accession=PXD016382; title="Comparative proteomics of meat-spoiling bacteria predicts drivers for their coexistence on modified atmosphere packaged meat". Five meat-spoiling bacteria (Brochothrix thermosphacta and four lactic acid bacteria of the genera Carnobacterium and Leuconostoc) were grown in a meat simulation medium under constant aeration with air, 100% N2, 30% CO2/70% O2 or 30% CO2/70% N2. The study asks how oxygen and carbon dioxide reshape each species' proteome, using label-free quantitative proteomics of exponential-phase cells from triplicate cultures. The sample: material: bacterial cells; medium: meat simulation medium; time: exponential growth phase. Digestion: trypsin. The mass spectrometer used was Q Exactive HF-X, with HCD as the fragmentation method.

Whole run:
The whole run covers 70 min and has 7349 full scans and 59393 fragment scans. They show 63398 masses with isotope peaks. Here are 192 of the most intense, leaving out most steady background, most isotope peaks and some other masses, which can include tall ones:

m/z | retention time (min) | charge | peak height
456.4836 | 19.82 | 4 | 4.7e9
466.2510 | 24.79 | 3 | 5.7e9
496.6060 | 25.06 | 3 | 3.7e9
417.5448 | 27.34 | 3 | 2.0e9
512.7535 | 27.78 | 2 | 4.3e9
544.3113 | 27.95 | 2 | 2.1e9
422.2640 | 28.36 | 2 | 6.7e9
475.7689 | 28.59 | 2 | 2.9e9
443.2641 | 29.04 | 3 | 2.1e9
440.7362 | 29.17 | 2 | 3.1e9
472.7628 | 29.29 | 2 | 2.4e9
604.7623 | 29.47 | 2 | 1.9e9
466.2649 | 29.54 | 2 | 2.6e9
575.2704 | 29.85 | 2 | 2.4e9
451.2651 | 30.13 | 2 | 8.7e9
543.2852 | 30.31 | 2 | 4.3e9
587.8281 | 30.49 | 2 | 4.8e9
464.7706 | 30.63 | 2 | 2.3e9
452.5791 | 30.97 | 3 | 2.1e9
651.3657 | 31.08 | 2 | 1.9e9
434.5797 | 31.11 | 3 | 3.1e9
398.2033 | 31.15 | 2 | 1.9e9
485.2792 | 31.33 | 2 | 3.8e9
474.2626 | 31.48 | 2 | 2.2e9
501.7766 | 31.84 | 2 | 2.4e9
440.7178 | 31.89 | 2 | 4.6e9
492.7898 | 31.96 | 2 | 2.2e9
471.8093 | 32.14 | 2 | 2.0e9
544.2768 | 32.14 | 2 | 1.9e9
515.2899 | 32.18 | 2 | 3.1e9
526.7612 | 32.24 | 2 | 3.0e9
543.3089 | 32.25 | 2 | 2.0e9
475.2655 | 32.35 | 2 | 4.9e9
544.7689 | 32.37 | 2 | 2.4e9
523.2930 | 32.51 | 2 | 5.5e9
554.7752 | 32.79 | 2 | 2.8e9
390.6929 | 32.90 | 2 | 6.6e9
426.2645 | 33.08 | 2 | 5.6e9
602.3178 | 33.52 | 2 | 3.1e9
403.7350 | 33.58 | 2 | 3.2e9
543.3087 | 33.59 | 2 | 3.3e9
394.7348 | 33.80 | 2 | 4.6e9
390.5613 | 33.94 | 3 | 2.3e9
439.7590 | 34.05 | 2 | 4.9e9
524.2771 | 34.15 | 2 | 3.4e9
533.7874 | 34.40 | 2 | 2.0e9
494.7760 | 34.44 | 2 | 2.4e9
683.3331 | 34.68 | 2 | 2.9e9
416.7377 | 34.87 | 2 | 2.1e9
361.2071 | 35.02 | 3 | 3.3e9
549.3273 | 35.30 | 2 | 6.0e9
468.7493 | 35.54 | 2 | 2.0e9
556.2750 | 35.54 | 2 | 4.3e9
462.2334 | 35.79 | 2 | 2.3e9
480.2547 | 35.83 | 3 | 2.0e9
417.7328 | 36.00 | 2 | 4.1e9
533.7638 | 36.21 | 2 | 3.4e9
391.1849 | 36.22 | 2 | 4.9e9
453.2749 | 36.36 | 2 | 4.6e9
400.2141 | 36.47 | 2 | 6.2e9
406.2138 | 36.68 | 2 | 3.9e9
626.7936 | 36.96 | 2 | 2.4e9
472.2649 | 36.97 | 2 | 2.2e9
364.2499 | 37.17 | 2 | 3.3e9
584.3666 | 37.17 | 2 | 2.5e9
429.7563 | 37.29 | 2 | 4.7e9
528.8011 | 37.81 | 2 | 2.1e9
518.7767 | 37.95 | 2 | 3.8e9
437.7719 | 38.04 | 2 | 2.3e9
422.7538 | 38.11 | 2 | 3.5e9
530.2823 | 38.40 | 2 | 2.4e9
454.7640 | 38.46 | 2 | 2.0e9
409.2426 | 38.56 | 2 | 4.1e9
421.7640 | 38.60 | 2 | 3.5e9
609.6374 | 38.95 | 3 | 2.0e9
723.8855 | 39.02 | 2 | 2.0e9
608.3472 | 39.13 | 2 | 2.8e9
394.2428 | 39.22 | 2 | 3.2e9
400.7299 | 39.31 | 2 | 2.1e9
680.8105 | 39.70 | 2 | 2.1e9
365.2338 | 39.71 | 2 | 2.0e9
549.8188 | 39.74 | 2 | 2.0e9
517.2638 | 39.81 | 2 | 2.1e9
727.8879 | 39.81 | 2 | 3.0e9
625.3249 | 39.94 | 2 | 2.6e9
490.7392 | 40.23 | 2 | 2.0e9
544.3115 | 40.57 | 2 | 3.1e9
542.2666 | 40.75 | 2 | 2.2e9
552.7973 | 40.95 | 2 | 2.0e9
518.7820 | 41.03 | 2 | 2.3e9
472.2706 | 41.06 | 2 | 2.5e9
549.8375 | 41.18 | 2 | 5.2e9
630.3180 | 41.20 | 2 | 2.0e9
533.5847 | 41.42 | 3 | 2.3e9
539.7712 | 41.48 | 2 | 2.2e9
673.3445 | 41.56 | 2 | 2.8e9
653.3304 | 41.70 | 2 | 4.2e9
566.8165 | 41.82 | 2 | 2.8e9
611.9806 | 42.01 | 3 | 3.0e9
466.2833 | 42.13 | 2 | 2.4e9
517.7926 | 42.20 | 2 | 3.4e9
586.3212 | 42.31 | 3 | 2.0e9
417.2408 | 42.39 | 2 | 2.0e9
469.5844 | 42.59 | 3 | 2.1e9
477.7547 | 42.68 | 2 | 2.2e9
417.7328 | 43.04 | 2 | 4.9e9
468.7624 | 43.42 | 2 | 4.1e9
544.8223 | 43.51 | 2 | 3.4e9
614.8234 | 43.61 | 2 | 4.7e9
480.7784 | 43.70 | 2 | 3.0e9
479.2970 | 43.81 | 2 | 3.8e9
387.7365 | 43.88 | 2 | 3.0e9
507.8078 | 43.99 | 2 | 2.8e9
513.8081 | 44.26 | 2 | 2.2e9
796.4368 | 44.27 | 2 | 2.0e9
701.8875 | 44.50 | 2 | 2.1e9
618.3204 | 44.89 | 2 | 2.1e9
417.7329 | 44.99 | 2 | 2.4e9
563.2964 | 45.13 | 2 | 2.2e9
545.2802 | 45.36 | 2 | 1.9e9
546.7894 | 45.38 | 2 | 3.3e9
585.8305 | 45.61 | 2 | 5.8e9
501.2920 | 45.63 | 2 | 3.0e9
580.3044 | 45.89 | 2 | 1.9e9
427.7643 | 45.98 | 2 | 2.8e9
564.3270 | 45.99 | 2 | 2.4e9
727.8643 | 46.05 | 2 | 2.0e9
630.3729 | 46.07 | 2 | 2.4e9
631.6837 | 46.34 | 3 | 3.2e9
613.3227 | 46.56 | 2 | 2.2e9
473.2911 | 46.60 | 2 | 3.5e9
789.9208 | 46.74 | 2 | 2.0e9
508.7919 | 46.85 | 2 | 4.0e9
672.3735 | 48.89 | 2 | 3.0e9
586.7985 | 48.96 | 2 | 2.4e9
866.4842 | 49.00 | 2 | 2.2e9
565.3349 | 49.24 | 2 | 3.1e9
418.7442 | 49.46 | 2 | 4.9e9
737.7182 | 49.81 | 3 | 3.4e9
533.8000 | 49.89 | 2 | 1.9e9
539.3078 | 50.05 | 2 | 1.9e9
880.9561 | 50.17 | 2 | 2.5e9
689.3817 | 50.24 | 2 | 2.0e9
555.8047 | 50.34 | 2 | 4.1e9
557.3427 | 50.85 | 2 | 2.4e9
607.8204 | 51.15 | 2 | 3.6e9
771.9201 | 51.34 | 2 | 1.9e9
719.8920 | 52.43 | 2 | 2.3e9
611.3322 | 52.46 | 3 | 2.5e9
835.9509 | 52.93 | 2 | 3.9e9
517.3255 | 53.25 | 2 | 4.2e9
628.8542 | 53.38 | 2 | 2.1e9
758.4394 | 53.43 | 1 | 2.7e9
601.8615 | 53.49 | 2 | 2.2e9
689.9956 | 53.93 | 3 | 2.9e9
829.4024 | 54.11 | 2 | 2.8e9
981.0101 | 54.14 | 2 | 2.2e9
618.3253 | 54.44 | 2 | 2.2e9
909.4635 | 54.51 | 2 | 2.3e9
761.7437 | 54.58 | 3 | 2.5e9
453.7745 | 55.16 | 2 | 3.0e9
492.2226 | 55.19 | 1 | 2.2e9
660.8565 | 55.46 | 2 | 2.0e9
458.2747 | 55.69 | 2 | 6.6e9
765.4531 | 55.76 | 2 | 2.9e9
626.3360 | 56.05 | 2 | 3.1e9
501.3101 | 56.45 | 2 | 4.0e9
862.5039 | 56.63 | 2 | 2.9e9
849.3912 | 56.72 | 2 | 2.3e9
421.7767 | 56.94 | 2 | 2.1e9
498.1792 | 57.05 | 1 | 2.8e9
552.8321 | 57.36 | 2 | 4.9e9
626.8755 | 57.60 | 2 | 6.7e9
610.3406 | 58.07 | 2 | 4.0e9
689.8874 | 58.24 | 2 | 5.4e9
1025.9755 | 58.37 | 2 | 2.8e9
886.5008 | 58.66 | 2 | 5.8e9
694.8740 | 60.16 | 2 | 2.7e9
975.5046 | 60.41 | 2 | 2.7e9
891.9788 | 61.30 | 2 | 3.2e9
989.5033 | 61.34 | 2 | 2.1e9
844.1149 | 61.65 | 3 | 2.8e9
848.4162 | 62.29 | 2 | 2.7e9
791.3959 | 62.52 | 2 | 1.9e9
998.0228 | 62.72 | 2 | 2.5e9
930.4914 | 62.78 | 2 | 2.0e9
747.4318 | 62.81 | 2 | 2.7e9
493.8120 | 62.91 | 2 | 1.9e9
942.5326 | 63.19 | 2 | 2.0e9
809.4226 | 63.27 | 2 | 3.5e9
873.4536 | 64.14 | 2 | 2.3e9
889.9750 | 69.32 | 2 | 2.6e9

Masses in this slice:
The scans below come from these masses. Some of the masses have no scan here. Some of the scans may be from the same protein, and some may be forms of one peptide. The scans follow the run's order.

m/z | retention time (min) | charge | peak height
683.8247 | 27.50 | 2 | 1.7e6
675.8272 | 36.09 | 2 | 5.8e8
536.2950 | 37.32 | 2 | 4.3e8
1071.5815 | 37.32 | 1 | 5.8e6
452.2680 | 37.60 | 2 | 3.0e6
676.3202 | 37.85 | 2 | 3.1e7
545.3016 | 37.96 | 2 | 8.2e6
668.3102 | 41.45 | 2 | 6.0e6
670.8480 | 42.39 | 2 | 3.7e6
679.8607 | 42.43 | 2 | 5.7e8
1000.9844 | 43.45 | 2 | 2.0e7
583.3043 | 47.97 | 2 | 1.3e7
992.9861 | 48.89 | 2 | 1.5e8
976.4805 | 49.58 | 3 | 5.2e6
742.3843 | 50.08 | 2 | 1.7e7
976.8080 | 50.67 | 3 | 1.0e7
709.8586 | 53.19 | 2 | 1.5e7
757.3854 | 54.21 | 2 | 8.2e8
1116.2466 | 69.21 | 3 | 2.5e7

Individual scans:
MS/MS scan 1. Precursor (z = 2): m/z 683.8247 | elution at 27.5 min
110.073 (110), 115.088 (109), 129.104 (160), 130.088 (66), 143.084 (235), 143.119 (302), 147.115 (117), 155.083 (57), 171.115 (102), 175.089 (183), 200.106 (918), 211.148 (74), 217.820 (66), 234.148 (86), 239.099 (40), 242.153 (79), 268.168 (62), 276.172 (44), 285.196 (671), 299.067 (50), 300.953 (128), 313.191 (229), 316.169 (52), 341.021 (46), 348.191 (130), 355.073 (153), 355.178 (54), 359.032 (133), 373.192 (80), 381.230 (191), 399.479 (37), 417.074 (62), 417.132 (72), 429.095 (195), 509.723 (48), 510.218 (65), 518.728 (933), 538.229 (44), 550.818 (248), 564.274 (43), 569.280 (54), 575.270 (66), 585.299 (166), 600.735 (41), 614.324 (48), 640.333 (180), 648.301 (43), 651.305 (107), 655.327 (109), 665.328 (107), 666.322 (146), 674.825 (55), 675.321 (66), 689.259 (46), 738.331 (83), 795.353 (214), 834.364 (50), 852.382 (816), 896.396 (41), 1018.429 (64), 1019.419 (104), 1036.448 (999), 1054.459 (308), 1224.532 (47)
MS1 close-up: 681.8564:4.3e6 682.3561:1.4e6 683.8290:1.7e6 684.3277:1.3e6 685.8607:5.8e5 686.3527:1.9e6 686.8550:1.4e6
Leading candidate: AAGLW(+15.99)GGSSSENSK
Confidence: good
Lower-ranked matches: nothing close
Source protein: Oligopeptide ABC transporter, periplasmic oligopeptide-binding protein OppA (TC 3.A.1.5.1) (C122C_1639, A0A9Q3SX55)
Assignments:
ion	m/z
a2	115.088
y1-H2O	129.104
y1-NH3	130.088
b2	143.084
internal GL-CO	143.119
y1	147.115
internal GL	171.115
b3	200.106
y2	234.148
internal AGL	242.153
a4	285.196
b4	313.191
internal LW(+15.99)	316.169
y3	348.191
internal GLW(+15.99)	373.192
y10-H2O^2+	518.728
y5	564.274
y11-H2O^2+	575.270
y13^2+	648.301
y6	651.305
prec-H2O^2+	674.825
prec-H2O^2+ isotope	675.321
y7	738.331
y8	795.353
y9-H2O	834.364
y9	852.382
y10-H2O	1036.448
y10	1054.459

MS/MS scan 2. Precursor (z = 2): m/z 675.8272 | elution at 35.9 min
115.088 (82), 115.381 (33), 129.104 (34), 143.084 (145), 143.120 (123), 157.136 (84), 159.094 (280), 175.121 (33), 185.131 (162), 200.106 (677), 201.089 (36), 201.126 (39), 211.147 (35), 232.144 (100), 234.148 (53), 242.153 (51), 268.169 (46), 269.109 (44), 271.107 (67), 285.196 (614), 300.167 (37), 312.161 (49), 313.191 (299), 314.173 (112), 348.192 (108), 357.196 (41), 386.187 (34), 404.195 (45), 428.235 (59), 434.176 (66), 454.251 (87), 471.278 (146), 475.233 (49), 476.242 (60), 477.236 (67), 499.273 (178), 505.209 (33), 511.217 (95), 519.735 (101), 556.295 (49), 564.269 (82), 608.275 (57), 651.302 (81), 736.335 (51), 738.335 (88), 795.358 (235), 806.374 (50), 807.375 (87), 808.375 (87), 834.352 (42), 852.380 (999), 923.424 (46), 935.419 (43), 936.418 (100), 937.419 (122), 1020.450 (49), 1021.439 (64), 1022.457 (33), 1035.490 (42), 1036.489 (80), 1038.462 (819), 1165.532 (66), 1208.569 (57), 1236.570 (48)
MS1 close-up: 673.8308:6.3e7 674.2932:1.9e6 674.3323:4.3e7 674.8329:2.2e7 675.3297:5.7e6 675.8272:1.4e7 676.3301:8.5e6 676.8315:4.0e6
Against scan 1, this peptide measures about 16.00 Da lighter. The peaks in common include that scan's b4, y2, y3, y5, y6, y7, y8 and y9. Moved by the same mass: scan 1's y10 to 1038.462.
Leading candidate: AAGLWGGSSSENSK
Confidence: firm
Lower-ranked matches: nothing close
Source protein: Oligopeptide ABC transporter, periplasmic oligopeptide-binding protein OppA (TC 3.A.1.5.1) (C122C_1639, A0A9Q3SX55)
Assignments:
ion	m/z
a2	115.088
y1-H2O	129.104
b2	143.084
Imm-W	159.094
b3	200.106
y2	234.148
internal AGL	242.153
a4	285.196
b4	313.191
y3	348.192
internal GLW	357.196
internal AGLW	428.235
a5	471.278
y4	477.236
b5	499.273
y10-NH3^2+	511.217
y10^2+	519.735
b6	556.295
y5	564.269
y6	651.302
y7	738.335
y8	795.358
y9	852.380
y10-H2O	1020.450
y10-NH3	1021.439
y10	1038.462
y12	1208.569

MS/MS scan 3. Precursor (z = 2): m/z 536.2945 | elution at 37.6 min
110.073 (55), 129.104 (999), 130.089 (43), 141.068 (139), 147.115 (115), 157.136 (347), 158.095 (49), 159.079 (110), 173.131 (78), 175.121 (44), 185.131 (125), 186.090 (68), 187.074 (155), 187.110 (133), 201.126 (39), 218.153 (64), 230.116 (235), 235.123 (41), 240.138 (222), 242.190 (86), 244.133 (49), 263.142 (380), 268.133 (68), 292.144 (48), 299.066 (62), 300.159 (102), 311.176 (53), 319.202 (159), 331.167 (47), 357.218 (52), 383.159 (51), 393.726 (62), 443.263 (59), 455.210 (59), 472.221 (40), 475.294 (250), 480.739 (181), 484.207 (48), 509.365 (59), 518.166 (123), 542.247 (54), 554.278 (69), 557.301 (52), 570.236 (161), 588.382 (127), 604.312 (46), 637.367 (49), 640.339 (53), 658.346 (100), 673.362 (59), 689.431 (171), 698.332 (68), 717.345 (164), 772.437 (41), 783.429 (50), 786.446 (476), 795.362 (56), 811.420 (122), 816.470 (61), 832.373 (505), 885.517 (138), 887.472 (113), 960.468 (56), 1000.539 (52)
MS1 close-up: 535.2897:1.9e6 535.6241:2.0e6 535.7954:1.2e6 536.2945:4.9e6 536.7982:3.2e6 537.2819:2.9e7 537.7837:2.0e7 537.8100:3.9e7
Leading candidate: ADVD(-18.01)TLGVTAK
Confidence: good
Lower-ranked matches: nothing close
Source protein: Oligopeptide ABC transporter, periplasmic oligopeptide-binding protein OppA (TC 3.A.1.5.1) (C122C_1639, A0A9Q3SX55)
Assignments:
ion	m/z
y1-H2O	129.104
y1-NH3	130.089
y1	147.115
a2	159.079
b2	187.074
y2-NH3	201.126
y2	218.153
b3-H2O	268.133
y3	319.202
b4	383.159
y8^2+	393.726
y9^2+	443.263
y5	475.294
b5	484.207
y6	588.382
y7	689.431
y8	786.446
y9	885.517
y10	1000.539

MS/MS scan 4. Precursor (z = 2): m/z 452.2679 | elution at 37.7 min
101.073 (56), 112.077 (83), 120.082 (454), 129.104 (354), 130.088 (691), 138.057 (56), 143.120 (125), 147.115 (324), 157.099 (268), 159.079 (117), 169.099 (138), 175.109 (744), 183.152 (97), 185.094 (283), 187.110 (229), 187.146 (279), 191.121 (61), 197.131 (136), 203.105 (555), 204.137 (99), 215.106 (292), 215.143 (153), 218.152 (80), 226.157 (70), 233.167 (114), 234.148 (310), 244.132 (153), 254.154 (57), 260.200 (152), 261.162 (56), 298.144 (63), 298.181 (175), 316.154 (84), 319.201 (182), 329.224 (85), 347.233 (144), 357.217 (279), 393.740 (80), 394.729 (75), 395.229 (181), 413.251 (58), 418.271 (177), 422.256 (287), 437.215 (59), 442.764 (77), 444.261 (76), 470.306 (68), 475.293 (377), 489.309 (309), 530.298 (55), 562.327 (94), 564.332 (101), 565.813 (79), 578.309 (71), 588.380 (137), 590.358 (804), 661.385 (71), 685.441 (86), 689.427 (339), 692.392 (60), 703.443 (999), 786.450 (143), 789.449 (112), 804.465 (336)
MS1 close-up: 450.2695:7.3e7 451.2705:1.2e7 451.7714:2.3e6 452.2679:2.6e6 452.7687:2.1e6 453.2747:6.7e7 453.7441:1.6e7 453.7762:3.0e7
Relative to scan 3, the neutral mass is about 168.05 Da lighter. The peaks in common include that scan's y1, y2, y3, y5, y6 and y7. Shifted by that mass: scan 3's b4 to 215.106 (b2 here), b5 to 316.154 (b3 here).
Leading candidate: VDTLGVTAK
Confidence: firm
Lower-ranked matches: nothing close
Source protein: Oligopeptide ABC transporter, periplasmic oligopeptide-binding protein OppA (TC 3.A.1.5.1) (C122C_1639, A0A9Q3SX55)
Assignments:
ion	m/z
y1-H2O	129.104
y1-NH3	130.088
y1	147.115
a2	187.110
b2	215.106
y2	218.152
b3-H2O	298.144
b3	316.154
y3	319.201
y4	418.271
y5	475.293
y6	588.380
y7	689.427
y8-H2O	786.450

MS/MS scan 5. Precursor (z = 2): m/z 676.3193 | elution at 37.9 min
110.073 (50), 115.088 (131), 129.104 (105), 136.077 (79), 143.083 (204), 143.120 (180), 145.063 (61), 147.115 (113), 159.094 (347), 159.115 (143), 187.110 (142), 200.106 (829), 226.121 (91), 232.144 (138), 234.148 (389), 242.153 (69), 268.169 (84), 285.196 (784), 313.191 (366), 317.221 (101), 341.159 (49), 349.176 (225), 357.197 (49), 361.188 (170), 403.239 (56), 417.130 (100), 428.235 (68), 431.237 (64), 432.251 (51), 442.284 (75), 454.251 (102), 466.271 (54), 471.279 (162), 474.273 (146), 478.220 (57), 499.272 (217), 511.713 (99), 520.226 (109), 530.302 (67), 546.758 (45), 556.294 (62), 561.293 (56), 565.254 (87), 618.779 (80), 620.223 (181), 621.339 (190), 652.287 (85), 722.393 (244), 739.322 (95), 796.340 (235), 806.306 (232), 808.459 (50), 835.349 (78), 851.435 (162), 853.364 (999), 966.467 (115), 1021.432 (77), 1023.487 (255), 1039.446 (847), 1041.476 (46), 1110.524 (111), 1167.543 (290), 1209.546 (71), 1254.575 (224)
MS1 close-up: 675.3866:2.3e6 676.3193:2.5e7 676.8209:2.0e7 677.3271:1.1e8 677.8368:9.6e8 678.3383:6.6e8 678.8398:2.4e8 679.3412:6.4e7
Relative to scan 2, the neutral mass is about 0.98 Da heavier. The peaks in common include scan 2's b2, b3, b4, b5, b6 and y2. Moved by the same mass: scan 2's y3 to 349.176, y4 to 478.220, y5 to 565.254, y6 to 652.287, y7 to 739.322.
Leading candidate: AAGLWGGSSSEN(+0.98)SK
Confidence: firm
Lower-ranked matches: nothing close
Source protein: Oligopeptide ABC transporter, periplasmic oligopeptide-binding protein OppA (TC 3.A.1.5.1) (C122C_1639, A0A9Q3SX55)
Assignments:
ion	m/z
a2	115.088
y1-H2O	129.104
b2	143.083
internal GS	145.063
y1	147.115
Imm-W	159.094
b3	200.106
y2	234.148
internal AGL	242.153
a4	285.196
b4	313.191
y3	349.176
internal GLW	357.197
internal AGLW	428.235
a5	471.279
y4	478.220
b5	499.272
y10-NH3^2+	511.713
y10^2+	520.226
b6	556.294
y5	565.254
y6	652.287
y7	739.322
y8	796.340
y9-H2O	835.349
y9	853.364
y10-H2O	1021.432
y10	1039.446
y12	1209.546

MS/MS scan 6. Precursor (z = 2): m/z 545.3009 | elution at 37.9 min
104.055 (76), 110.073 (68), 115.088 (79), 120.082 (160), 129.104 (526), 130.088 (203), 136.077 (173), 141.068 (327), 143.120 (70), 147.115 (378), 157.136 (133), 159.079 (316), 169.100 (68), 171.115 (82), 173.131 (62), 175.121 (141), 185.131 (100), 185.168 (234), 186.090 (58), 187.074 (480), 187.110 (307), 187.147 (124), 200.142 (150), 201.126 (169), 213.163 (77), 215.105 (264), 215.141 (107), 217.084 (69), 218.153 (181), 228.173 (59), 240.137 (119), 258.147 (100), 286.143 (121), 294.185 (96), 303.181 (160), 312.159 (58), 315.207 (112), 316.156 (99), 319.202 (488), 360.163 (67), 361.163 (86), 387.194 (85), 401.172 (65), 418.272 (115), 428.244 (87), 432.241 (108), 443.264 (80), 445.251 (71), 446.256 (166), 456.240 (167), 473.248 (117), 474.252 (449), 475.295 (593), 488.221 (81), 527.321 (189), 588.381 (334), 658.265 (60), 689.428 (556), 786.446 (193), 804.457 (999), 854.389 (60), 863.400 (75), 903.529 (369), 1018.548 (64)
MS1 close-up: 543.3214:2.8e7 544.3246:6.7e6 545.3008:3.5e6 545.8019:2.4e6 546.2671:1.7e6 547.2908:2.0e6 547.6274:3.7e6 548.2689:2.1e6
Compared with scan 3, the neutral mass is about 18.01 Da heavier. Shared peaks include that scan's b2, y1, y2, y3, y5, y6 and y7. Shifted by that mass: that scan's b4 to 401.172, y8 to 804.457, y9 to 903.529, y10 to 1018.548.
Leading candidate: ADVDTLGVTAK
Confidence: firm
Lower-ranked matches: nothing close
Source protein: Oligopeptide ABC transporter, periplasmic oligopeptide-binding protein OppA (TC 3.A.1.5.1) (C122C_1639, A0A9Q3SX55)
Assignments:
ion	m/z
y1-H2O	129.104
y1-NH3	130.088
internal LG-CO	143.120
y1	147.115
a2	159.079
internal LG	171.115
b2	187.074
internal DV-CO	187.110
internal TL-CO	187.147
y2-H2O	200.142
y2-NH3	201.126
internal DV	215.105
internal TL	215.141
internal DT	217.084
y2	218.153
a3	258.147
b3	286.143
internal VDT	316.156
y3	319.202
internal DTLG	387.194
b4	401.172
y4	418.272
y9-H2O^2+	443.264
y5	475.295
y6	588.381
y7	689.428
y8-H2O	786.446
y8	804.457
y9	903.529
y10	1018.548

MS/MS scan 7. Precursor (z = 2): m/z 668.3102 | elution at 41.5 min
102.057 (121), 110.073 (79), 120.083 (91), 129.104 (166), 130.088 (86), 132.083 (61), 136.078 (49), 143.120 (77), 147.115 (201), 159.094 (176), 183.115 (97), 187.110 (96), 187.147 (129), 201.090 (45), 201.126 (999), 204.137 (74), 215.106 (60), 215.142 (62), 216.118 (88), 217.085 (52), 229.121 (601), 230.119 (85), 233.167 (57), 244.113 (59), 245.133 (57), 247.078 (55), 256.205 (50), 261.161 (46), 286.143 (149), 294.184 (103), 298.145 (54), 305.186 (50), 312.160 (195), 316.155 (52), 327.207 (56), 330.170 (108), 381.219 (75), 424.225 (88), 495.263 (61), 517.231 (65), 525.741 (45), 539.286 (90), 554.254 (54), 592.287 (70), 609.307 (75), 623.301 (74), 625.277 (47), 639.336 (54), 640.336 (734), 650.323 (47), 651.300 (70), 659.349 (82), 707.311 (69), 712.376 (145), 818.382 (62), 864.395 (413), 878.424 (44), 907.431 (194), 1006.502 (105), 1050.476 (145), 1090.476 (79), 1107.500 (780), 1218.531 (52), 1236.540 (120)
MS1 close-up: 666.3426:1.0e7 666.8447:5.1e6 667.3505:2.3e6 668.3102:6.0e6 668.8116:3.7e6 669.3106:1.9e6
Leading candidate: VEGWN(-17.03)GTNNSFK
Confidence: tentative
Lower-ranked matches: VEGWNGTN(-17.03)NSFK [speculative]
Localization is not certain.
Source protein: Oligopeptide ABC transporter, periplasmic oligopeptide-binding protein OppA (TC 3.A.1.5.1) (C122C_1639, A0A9Q3SX55), if the peptide is right
Assignments under the best match:
ion	m/z
Imm-E	102.057
Imm-F	120.083
y1-H2O	129.104
y1-NH3	130.088
y1	147.115
Imm-W	159.094
a2	201.126
internal GW-CO	216.118
b2	229.121
internal GW	244.113
b3	286.143
y2	294.184
y3	381.219
y4	495.263
y9-NH3^2+	517.231
y9^2+	525.741
y10^2+	554.254
y5	609.307
y8	864.395
y9	1050.476
y10-NH3	1090.476
y10	1107.500
y11-H2O	1218.531
y11	1236.540

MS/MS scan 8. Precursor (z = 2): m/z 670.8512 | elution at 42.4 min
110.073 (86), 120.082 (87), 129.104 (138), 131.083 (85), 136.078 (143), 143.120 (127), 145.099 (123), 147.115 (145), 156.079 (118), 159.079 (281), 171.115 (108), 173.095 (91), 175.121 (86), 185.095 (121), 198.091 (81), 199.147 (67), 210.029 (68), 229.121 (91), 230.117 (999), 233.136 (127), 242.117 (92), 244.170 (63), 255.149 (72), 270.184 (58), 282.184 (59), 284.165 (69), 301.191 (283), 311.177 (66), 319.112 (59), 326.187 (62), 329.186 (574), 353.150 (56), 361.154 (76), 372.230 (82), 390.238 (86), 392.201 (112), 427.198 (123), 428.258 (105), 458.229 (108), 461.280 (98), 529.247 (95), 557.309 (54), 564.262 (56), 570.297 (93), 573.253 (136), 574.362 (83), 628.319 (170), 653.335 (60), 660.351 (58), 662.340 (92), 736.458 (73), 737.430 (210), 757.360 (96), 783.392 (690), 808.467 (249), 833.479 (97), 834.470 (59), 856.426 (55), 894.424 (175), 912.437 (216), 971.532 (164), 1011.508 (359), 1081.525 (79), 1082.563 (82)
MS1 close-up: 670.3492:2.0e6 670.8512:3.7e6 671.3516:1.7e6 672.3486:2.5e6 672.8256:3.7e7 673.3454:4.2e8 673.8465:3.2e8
Leading candidate: TAS(-18.01)QYAYLASGVK
Confidence: fair
Lower-ranked matches: T(-18.01)ASQYAYLASGVK [speculative]
Localization is not certain.
Source protein: Oligopeptide ABC transporter, periplasmic oligopeptide-binding protein OppA (TC 3.A.1.5.1) (C122C_1639, A0A9Q3SX55)
Assignments under the best match:
ion	m/z
y1-H2O	129.104
Imm-Y	136.078
a2	145.099
y1	147.115
b2	173.095
b3	242.117
internal LASG	329.186
b4-NH3	353.150
internal S(-18.01)QY	361.154
y4-H2O	372.230
y4	390.238
y5	461.280
y6	574.362
prec-NH3^2+	662.340
y7	737.430
y8	808.467
y9	971.532
y10-NH3	1082.563

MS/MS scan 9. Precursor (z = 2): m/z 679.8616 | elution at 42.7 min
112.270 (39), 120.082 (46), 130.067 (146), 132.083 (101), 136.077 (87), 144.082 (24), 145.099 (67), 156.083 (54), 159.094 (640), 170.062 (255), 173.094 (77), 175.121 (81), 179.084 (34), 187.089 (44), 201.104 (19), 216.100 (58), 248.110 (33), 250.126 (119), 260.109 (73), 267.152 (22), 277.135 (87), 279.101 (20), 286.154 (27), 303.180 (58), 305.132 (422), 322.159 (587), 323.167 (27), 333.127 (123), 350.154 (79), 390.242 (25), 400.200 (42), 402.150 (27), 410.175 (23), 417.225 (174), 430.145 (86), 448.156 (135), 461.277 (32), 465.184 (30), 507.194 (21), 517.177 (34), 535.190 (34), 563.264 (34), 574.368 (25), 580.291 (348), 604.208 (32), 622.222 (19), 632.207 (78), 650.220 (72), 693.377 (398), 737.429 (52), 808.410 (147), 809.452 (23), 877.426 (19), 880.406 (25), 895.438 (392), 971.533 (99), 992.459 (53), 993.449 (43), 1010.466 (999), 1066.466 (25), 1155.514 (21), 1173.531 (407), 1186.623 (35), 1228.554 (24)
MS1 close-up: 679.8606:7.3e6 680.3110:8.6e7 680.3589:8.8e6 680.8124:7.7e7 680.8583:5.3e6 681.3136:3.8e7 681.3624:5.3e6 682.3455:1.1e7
Leading candidate: TASQYAYLASGVK
Confidence: good
Lower-ranked matches: nothing close
Source protein: Oligopeptide ABC transporter, periplasmic oligopeptide-binding protein OppA (TC 3.A.1.5.1) (C122C_1639, A0A9Q3SX55)
Assignments:
ion	m/z
Imm-Y	136.077
a2	145.099
b2	173.094
y4	390.242
y5	461.277
y6	574.368
y7	737.429
y9	971.533
y11	1186.623
Probable co-eluting peptide: WYDSDLYNQR/2 at m/z 680.31, with y1 175.121, y2 303.180, b2 350.154, y3 417.225, b3 465.184, y4 580.291, y5 693.377, y6 808.410, y7 895.438, y8 1010.466, y9 1173.531

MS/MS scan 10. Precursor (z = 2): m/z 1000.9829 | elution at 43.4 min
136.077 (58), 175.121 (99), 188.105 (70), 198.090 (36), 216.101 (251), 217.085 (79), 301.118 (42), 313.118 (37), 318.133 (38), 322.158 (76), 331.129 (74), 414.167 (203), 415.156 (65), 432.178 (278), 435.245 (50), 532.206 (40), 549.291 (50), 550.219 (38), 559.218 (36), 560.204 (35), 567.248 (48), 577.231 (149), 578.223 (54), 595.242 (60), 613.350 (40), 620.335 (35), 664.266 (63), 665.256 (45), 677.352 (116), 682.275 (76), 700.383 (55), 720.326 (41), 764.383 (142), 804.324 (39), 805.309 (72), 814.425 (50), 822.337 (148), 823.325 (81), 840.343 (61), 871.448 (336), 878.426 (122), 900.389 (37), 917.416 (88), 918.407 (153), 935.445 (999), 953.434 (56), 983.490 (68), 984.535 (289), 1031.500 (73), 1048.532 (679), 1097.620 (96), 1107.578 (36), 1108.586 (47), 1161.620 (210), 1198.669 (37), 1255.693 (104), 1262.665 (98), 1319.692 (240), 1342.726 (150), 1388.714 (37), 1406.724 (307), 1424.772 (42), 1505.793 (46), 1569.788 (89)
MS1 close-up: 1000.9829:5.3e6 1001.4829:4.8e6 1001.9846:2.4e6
Leading candidate: NTDTYSGTIIGNSGANLM(+15.99)R
Confidence: firm
Lower-ranked matches: nothing close
Source protein: Oligopeptide ABC transporter, periplasmic oligopeptide-binding protein OppA (TC 3.A.1.5.1) (C122C_1639, A0A9Q3SX55)
Assignments:
ion	m/z
Imm-Y	136.077
y1	175.121
a2	188.105
b2-H2O	198.090
b2	216.101
internal TD	217.085
b3-H2O	313.118
internal TDT	318.133
y2	322.158
b3	331.129
b4-H2O	414.167
b4-NH3	415.156
b4	432.178
y3	435.245
y4	549.291
a5	567.248
b5-H2O	577.231
b5	595.242
y6-CH4SO	613.350
b6-H2O	664.266
b6-NH3	665.256
y6	677.352
b6	682.275
y7-CH4SO	700.383
y7	764.383
y8-CH4SO	814.425
b8-H2O	822.337
b8-NH3	823.325
b8	840.343
y9-CH4SO	871.448
y8	878.426
y9	935.445
b9	953.434
y10-CH4SO	984.535
y10-NH3	1031.500
y10	1048.532
y11-CH4SO	1097.620
y11	1161.620
y12-CH4SO	1198.669
y13-CH4SO	1255.693
y12	1262.665
y13	1319.692
y14-CH4SO	1342.726
y14-H2O	1388.714
y14	1406.724
y15-CH4SO	1505.793
y15	1569.788

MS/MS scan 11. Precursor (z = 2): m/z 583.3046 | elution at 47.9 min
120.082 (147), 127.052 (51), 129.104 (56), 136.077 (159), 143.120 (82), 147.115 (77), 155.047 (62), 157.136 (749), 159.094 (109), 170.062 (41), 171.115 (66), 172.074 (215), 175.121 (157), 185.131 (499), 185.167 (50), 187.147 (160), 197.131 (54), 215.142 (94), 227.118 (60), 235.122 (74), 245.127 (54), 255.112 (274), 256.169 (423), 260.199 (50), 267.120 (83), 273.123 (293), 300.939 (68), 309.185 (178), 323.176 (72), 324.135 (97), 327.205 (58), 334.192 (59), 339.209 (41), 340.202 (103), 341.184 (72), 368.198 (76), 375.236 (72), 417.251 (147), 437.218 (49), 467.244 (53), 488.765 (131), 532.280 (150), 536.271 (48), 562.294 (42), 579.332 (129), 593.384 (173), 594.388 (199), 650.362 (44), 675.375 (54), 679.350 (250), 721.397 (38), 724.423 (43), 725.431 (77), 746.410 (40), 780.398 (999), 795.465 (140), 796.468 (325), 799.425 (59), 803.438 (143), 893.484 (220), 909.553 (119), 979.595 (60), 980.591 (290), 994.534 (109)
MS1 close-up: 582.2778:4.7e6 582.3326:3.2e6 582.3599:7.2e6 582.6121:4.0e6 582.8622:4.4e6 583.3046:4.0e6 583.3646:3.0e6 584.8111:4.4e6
Leading candidate: GNTITFDLER
Confidence: firm
Lower-ranked matches: nothing close
Source protein: Oligopeptide ABC transporter, periplasmic oligopeptide-binding protein OppA (TC 3.A.1.5.1) (C122C_1639, A0A9Q3SX55)
Assignments:
ion	m/z
Imm-F	120.082
b2-NH3	155.047
b2	172.074
y1	175.121
a3	245.127
b3-H2O	255.112
b3	273.123
b4-H2O	368.198
y3	417.251
y8-H2O^2+	488.765
y4	532.280
y5	679.350
y6	780.398
y7	893.484
y8	994.534

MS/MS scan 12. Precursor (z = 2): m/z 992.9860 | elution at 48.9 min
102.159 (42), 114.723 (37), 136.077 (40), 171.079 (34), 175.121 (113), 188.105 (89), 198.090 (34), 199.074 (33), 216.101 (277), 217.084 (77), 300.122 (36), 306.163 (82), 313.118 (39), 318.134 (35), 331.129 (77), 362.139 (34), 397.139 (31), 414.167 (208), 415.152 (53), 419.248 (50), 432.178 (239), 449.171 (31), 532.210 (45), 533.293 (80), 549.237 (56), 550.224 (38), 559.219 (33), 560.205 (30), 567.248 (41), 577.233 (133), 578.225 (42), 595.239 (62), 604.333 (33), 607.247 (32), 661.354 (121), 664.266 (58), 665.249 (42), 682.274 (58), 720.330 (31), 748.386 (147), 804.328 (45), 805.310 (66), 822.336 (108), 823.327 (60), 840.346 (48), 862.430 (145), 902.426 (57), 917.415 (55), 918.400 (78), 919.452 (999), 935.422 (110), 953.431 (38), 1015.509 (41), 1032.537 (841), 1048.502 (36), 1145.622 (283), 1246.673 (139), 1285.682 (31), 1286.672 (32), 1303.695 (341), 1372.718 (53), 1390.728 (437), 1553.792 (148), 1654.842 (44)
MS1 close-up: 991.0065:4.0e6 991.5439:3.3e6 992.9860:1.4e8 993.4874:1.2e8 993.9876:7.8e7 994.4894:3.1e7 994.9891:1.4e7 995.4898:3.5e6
Compared with scan 10, this peptide measures about 15.99 Da lighter. Recurring here: that scan's b2, b3, b4, b5, b6, b8, b9 and y1. Shifted by that mass: that scan's y2 to 306.163, y3 to 419.248, y4 to 533.293, y6 to 661.354, y7 to 748.386.
Leading candidate: NTDTYSGTIIGNSGANLMR
Confidence: firm
Lower-ranked matches: nothing close
Source protein: Oligopeptide ABC transporter, periplasmic oligopeptide-binding protein OppA (TC 3.A.1.5.1) (C122C_1639, A0A9Q3SX55)
Assignments:
ion	m/z
Imm-Y	136.077
y1	175.121
a2	188.105
b2-H2O	198.090
b2-NH3	199.074
b2	216.101
internal TD	217.084
internal TDT-H2O	300.122
y2	306.163
b3-H2O	313.118
internal TDT	318.134
b3	331.129
b4-H2O	414.167
b4-NH3	415.152
y3	419.248
b4	432.178
y4	533.293
a5	567.248
b5-H2O	577.233
b5	595.239
y5	604.333
y6	661.354
b6-H2O	664.266
b6-NH3	665.249
b6	682.274
y7	748.386
b8-H2O	822.336
b8-NH3	823.327
b8	840.346
y8	862.430
y9-NH3	902.426
y9	919.452
b9-H2O	935.422
b9	953.431
y10-NH3	1015.509
y10	1032.537
b10-H2O	1048.502
y11	1145.622
y12	1246.673
y13-H2O	1285.682
y13-NH3	1286.672
y13	1303.695
y14-H2O	1372.718
y14	1390.728
y15	1553.792
y16	1654.842

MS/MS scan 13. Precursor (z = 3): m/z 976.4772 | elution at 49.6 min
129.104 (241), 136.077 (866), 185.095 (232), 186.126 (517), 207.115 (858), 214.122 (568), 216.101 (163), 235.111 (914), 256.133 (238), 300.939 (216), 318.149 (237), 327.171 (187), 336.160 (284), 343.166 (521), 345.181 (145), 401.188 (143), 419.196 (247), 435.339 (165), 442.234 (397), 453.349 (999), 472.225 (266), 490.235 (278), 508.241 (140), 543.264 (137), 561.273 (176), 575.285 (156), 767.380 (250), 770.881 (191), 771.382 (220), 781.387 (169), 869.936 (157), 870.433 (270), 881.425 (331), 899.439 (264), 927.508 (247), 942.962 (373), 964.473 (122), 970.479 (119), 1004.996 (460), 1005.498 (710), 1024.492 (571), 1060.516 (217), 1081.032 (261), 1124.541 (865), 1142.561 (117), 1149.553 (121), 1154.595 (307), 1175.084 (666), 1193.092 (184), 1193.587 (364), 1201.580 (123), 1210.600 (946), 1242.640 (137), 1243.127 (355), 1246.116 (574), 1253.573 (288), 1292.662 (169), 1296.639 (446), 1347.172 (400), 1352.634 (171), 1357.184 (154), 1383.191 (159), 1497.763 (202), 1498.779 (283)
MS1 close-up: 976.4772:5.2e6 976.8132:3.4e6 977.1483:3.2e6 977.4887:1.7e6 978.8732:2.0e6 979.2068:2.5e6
Leading candidate: YATTAATSLYSGPYKVEGWNGTNNSFK
Confidence: firm
Lower-ranked matches: nothing close
Source protein: Oligopeptide ABC transporter, periplasmic oligopeptide-binding protein OppA (TC 3.A.1.5.1) (C122C_1639, A0A9Q3SX55)
Assignments:
ion	m/z
y1-H2O	129.104
Imm-Y	136.077
a2	207.115
internal TN	216.101
b2	235.111
b3-H2O	318.149
b3	336.160
internal ATTA	345.181
b4-H2O	419.196
internal VEGW	472.225
b5-H2O	490.235
b5	508.241
b6-H2O	561.273
y7	767.380
y8	881.425
y16^2+	899.439
y17^2+	942.962
prec-H2O^3+	970.479
y18^2+	1024.492
b20^2+	1081.032
y20^2+	1124.541
y21^2+	1175.084
y22-H2O^2+	1201.580
y22^2+	1210.600
y23^2+	1246.116
y11	1253.573
y24^2+	1296.639
y25^2+	1347.172
y12	1352.634

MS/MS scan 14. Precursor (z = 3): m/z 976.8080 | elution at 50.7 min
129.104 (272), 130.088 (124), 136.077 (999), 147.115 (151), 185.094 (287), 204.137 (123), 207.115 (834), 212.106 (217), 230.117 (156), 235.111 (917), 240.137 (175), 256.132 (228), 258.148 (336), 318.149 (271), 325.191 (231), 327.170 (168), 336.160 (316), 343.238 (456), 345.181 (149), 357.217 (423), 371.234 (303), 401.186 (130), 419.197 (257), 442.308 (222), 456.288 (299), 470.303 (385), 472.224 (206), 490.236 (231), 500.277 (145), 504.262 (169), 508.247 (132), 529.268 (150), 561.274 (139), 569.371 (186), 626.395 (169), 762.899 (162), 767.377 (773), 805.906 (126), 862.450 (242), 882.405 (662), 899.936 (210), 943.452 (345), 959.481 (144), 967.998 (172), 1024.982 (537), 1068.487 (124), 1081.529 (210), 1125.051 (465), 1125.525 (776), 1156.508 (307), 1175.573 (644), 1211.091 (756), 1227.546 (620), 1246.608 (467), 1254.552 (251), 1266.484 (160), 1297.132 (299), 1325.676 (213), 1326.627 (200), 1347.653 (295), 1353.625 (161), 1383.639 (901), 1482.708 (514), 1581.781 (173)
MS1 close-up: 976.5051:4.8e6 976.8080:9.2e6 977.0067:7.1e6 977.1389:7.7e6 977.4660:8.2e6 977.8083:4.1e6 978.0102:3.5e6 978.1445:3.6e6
Relative to scan 13, the neutral mass is about 0.99 Da heavier. Shared peaks include scan 13's b2, b3, b5 and y7. Shifted by that mass, divided by the ion's charge: scan 13's y8 to 882.405, y11 to 1254.552, y12 to 1353.625, y16^2+ to 899.936, y17^2+ to 943.452.
Leading candidate: YATTAATSLYSGPYKVEGWN(+0.98)GTNNSFK
Confidence: firm
Lower-ranked matches: nothing close
Source protein: Oligopeptide ABC transporter, periplasmic oligopeptide-binding protein OppA (TC 3.A.1.5.1) (C122C_1639, A0A9Q3SX55)
Assignments:
ion	m/z
y1-H2O	129.104
y1-NH3	130.088
Imm-Y	136.077
y1	147.115
a2	207.115
b2	235.111
b3-H2O	318.149
b3	336.160
internal ATTA	345.181
internal KVE	357.217
b4-H2O	419.197
internal VEGW	472.224
b5-H2O	490.236
b5	508.247
b6-H2O	561.274
y7	767.377
y8	882.405
y16^2+	899.936
y17^2+	943.452
y18^2+	1024.982
y9	1068.487
y19^2+	1081.529
y20^2+	1125.051
y21^2+	1175.573
y22^2+	1211.091
y23^2+	1246.608
y11	1254.552
y24^2+	1297.132
y25^2+	1347.653
y12	1353.625

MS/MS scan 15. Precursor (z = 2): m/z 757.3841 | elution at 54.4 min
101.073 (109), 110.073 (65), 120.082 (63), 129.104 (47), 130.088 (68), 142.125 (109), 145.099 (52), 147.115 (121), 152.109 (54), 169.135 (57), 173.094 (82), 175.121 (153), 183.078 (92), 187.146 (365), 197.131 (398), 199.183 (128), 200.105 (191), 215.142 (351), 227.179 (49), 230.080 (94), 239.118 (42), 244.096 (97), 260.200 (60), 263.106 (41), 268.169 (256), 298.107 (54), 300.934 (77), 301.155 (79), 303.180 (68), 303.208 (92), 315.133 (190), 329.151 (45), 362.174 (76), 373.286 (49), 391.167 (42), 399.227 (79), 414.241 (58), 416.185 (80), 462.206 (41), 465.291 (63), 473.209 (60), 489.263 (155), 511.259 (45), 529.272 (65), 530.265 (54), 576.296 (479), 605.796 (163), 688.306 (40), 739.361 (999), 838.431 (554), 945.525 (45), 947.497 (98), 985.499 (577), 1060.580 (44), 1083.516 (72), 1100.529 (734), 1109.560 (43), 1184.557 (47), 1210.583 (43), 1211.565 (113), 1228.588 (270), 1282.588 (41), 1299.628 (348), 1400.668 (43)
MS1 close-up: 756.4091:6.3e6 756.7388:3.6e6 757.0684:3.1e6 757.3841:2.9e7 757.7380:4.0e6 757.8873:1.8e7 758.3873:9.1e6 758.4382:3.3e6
Leading candidate: LTAQDFVYSWQR
Confidence: firm
Lower-ranked matches: nothing close
Source protein: Oligopeptide ABC transporter, periplasmic oligopeptide-binding protein OppA (TC 3.A.1.5.1) (C122C_1639, A0A9Q3SX55)
Assignments:
ion	m/z
Imm-Q	101.073
Imm-F	120.082
internal TA-CO	145.099
internal TA	173.094
y1	175.121
a2	187.146
b2-H2O	197.131
internal AQ	200.105
b2	215.142
internal QD	244.096
internal DF	263.106
b3-H2O	268.169
internal TAQ	301.155
y2	303.180
internal AQD	315.133
internal DFV	362.174
internal QDF	391.167
b4	414.241
internal TAQD	416.185
internal AQDF	462.206
y3	489.263
b5-H2O	511.259
b5	529.272
y4	576.296
y9-H2O^2+	605.796
y5	739.361
y6	838.431
y7	985.499
y8	1100.529
y9-H2O	1210.583
y9	1228.588
y10	1299.628
y11	1400.668

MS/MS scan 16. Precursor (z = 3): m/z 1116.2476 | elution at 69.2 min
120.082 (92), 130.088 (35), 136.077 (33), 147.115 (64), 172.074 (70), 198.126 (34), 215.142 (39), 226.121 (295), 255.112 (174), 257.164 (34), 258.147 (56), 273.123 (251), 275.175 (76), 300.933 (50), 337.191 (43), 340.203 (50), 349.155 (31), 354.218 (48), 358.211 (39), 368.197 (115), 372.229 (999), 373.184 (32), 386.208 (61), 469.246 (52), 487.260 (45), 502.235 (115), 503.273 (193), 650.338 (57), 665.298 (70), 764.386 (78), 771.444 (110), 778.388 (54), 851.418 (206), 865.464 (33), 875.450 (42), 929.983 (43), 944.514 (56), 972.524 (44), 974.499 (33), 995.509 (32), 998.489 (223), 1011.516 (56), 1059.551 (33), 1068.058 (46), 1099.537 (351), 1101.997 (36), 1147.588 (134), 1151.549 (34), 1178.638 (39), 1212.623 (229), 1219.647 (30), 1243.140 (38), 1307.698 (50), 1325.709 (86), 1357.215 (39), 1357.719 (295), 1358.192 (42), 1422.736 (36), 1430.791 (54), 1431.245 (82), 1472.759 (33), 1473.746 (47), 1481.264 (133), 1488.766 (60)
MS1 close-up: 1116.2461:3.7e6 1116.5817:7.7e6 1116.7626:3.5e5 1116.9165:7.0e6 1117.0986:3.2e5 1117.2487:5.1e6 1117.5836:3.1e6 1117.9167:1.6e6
Leading candidate: GNTITFDLERPLPQFEYLLTFSNFMPQK
Confidence: firm
Lower-ranked matches: nothing close
Source protein: Oligopeptide ABC transporter, periplasmic oligopeptide-binding protein OppA (TC 3.A.1.5.1) (C122C_1639, A0A9Q3SX55)
Assignments:
ion	m/z
Imm-F	120.082
y1-NH3	130.088
Imm-Y	136.077
y1	147.115
b2	172.074
internal PQ-CO	198.126
internal TI	215.142
internal PQ	226.121
b3-H2O	255.112
y2-H2O	257.164
y2-NH3	258.147
b3	273.123
y2	275.175
internal FSN	349.155
y3-H2O	354.218
a4	358.211
b4-H2O	368.197
y3	372.229
b4	386.208
b5-H2O	469.246
b5	487.260
internal PQFE	502.235
y4	503.273
y5	650.338
internal PQFEY	665.298
y6	764.386
internal PQFEYL	778.388
y7	851.418
b15^2+	865.464
b16^2+	929.983
y16^2+	995.509
y8	998.489
b17^2+	1011.516
b18-NH3^2+	1059.551
b18^2+	1068.058
y9	1099.537
b10	1147.588
y10	1212.623
y20^2+	1243.140
y11-H2O	1307.698
y11	1325.709
y22^2+	1357.215
b12	1357.719
b24^2+	1422.736
y24-NH3^2+	1472.759
y24^2+	1481.264
y12	1488.766

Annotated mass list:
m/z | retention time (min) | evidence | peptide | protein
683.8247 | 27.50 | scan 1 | AAGLW(+15.99)GGSSSENSK | Oligopeptide ABC transporter, periplasmic oligopeptide-binding protein OppA (TC 3.A.1.5.1) (A0A9Q3SX55)
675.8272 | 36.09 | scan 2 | AAGLWGGSSSENSK | Oligopeptide ABC transporter, periplasmic oligopeptide-binding protein OppA (TC 3.A.1.5.1) (A0A9Q3SX55)
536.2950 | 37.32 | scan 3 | ADVD(-18.01)TLGVTAK | Oligopeptide ABC transporter, periplasmic oligopeptide-binding protein OppA (TC 3.A.1.5.1) (A0A9Q3SX55)
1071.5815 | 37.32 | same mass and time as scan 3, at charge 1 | ADVD(-18.01)TLGVTAK | Oligopeptide ABC transporter, periplasmic oligopeptide-binding protein OppA (TC 3.A.1.5.1) (A0A9Q3SX55)
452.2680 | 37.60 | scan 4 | VDTLGVTAK | Oligopeptide ABC transporter, periplasmic oligopeptide-binding protein OppA (TC 3.A.1.5.1) (A0A9Q3SX55)
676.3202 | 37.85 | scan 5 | AAGLWGGSSSEN(+0.98)SK | Oligopeptide ABC transporter, periplasmic oligopeptide-binding protein OppA (TC 3.A.1.5.1) (A0A9Q3SX55)
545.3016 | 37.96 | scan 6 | ADVDTLGVTAK | Oligopeptide ABC transporter, periplasmic oligopeptide-binding protein OppA (TC 3.A.1.5.1) (A0A9Q3SX55)
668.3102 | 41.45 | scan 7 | VEGWN(-17.03)GTNNSFK (uncertain) | Oligopeptide ABC transporter, periplasmic oligopeptide-binding protein OppA (TC 3.A.1.5.1) (A0A9Q3SX55), if the peptide is right
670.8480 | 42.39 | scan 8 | TAS(-18.01)QYAYLASGVK (site uncertain) | Oligopeptide ABC transporter, periplasmic oligopeptide-binding protein OppA (TC 3.A.1.5.1) (A0A9Q3SX55)
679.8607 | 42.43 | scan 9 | TASQYAYLASGVK | Oligopeptide ABC transporter, periplasmic oligopeptide-binding protein OppA (TC 3.A.1.5.1) (A0A9Q3SX55)
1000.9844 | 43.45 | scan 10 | NTDTYSGTIIGNSGANLM(+15.99)R | Oligopeptide ABC transporter, periplasmic oligopeptide-binding protein OppA (TC 3.A.1.5.1) (A0A9Q3SX55)
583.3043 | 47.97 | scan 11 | GNTITFDLER | Oligopeptide ABC transporter, periplasmic oligopeptide-binding protein OppA (TC 3.A.1.5.1) (A0A9Q3SX55)
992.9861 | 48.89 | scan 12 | NTDTYSGTIIGNSGANLMR | Oligopeptide ABC transporter, periplasmic oligopeptide-binding protein OppA (TC 3.A.1.5.1) (A0A9Q3SX55)
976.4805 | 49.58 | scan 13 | YATTAATSLYSGPYKVEGWNGTNNSFK | Oligopeptide ABC transporter, periplasmic oligopeptide-binding protein OppA (TC 3.A.1.5.1) (A0A9Q3SX55)
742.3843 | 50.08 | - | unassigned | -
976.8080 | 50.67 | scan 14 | YATTAATSLYSGPYKVEGWN(+0.98)GTNNSFK | Oligopeptide ABC transporter, periplasmic oligopeptide-binding protein OppA (TC 3.A.1.5.1) (A0A9Q3SX55)
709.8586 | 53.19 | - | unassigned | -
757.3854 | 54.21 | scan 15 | LTAQDFVYSWQR | Oligopeptide ABC transporter, periplasmic oligopeptide-binding protein OppA (TC 3.A.1.5.1) (A0A9Q3SX55)
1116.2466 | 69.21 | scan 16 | GNTITFDLERPLPQFEYLLTFSNFMPQK | Oligopeptide ABC transporter, periplasmic oligopeptide-binding protein OppA (TC 3.A.1.5.1) (A0A9Q3SX55)

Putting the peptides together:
- Scans 1, 2, 3, 4, 5, 6, 8, 9, 10, 11, 12, 13, 14, 15 and 16: 9 peptides of Oligopeptide ABC transporter, periplasmic oligopeptide-binding protein OppA (TC 3.A.1.5.1) (C122C_1639, A0A9Q3SX55). These scans cover residues 23-36, 54-72, 112-123, 129-141, 151-189 and 200-226 of its 545 residues. Scan 7 may belong here too.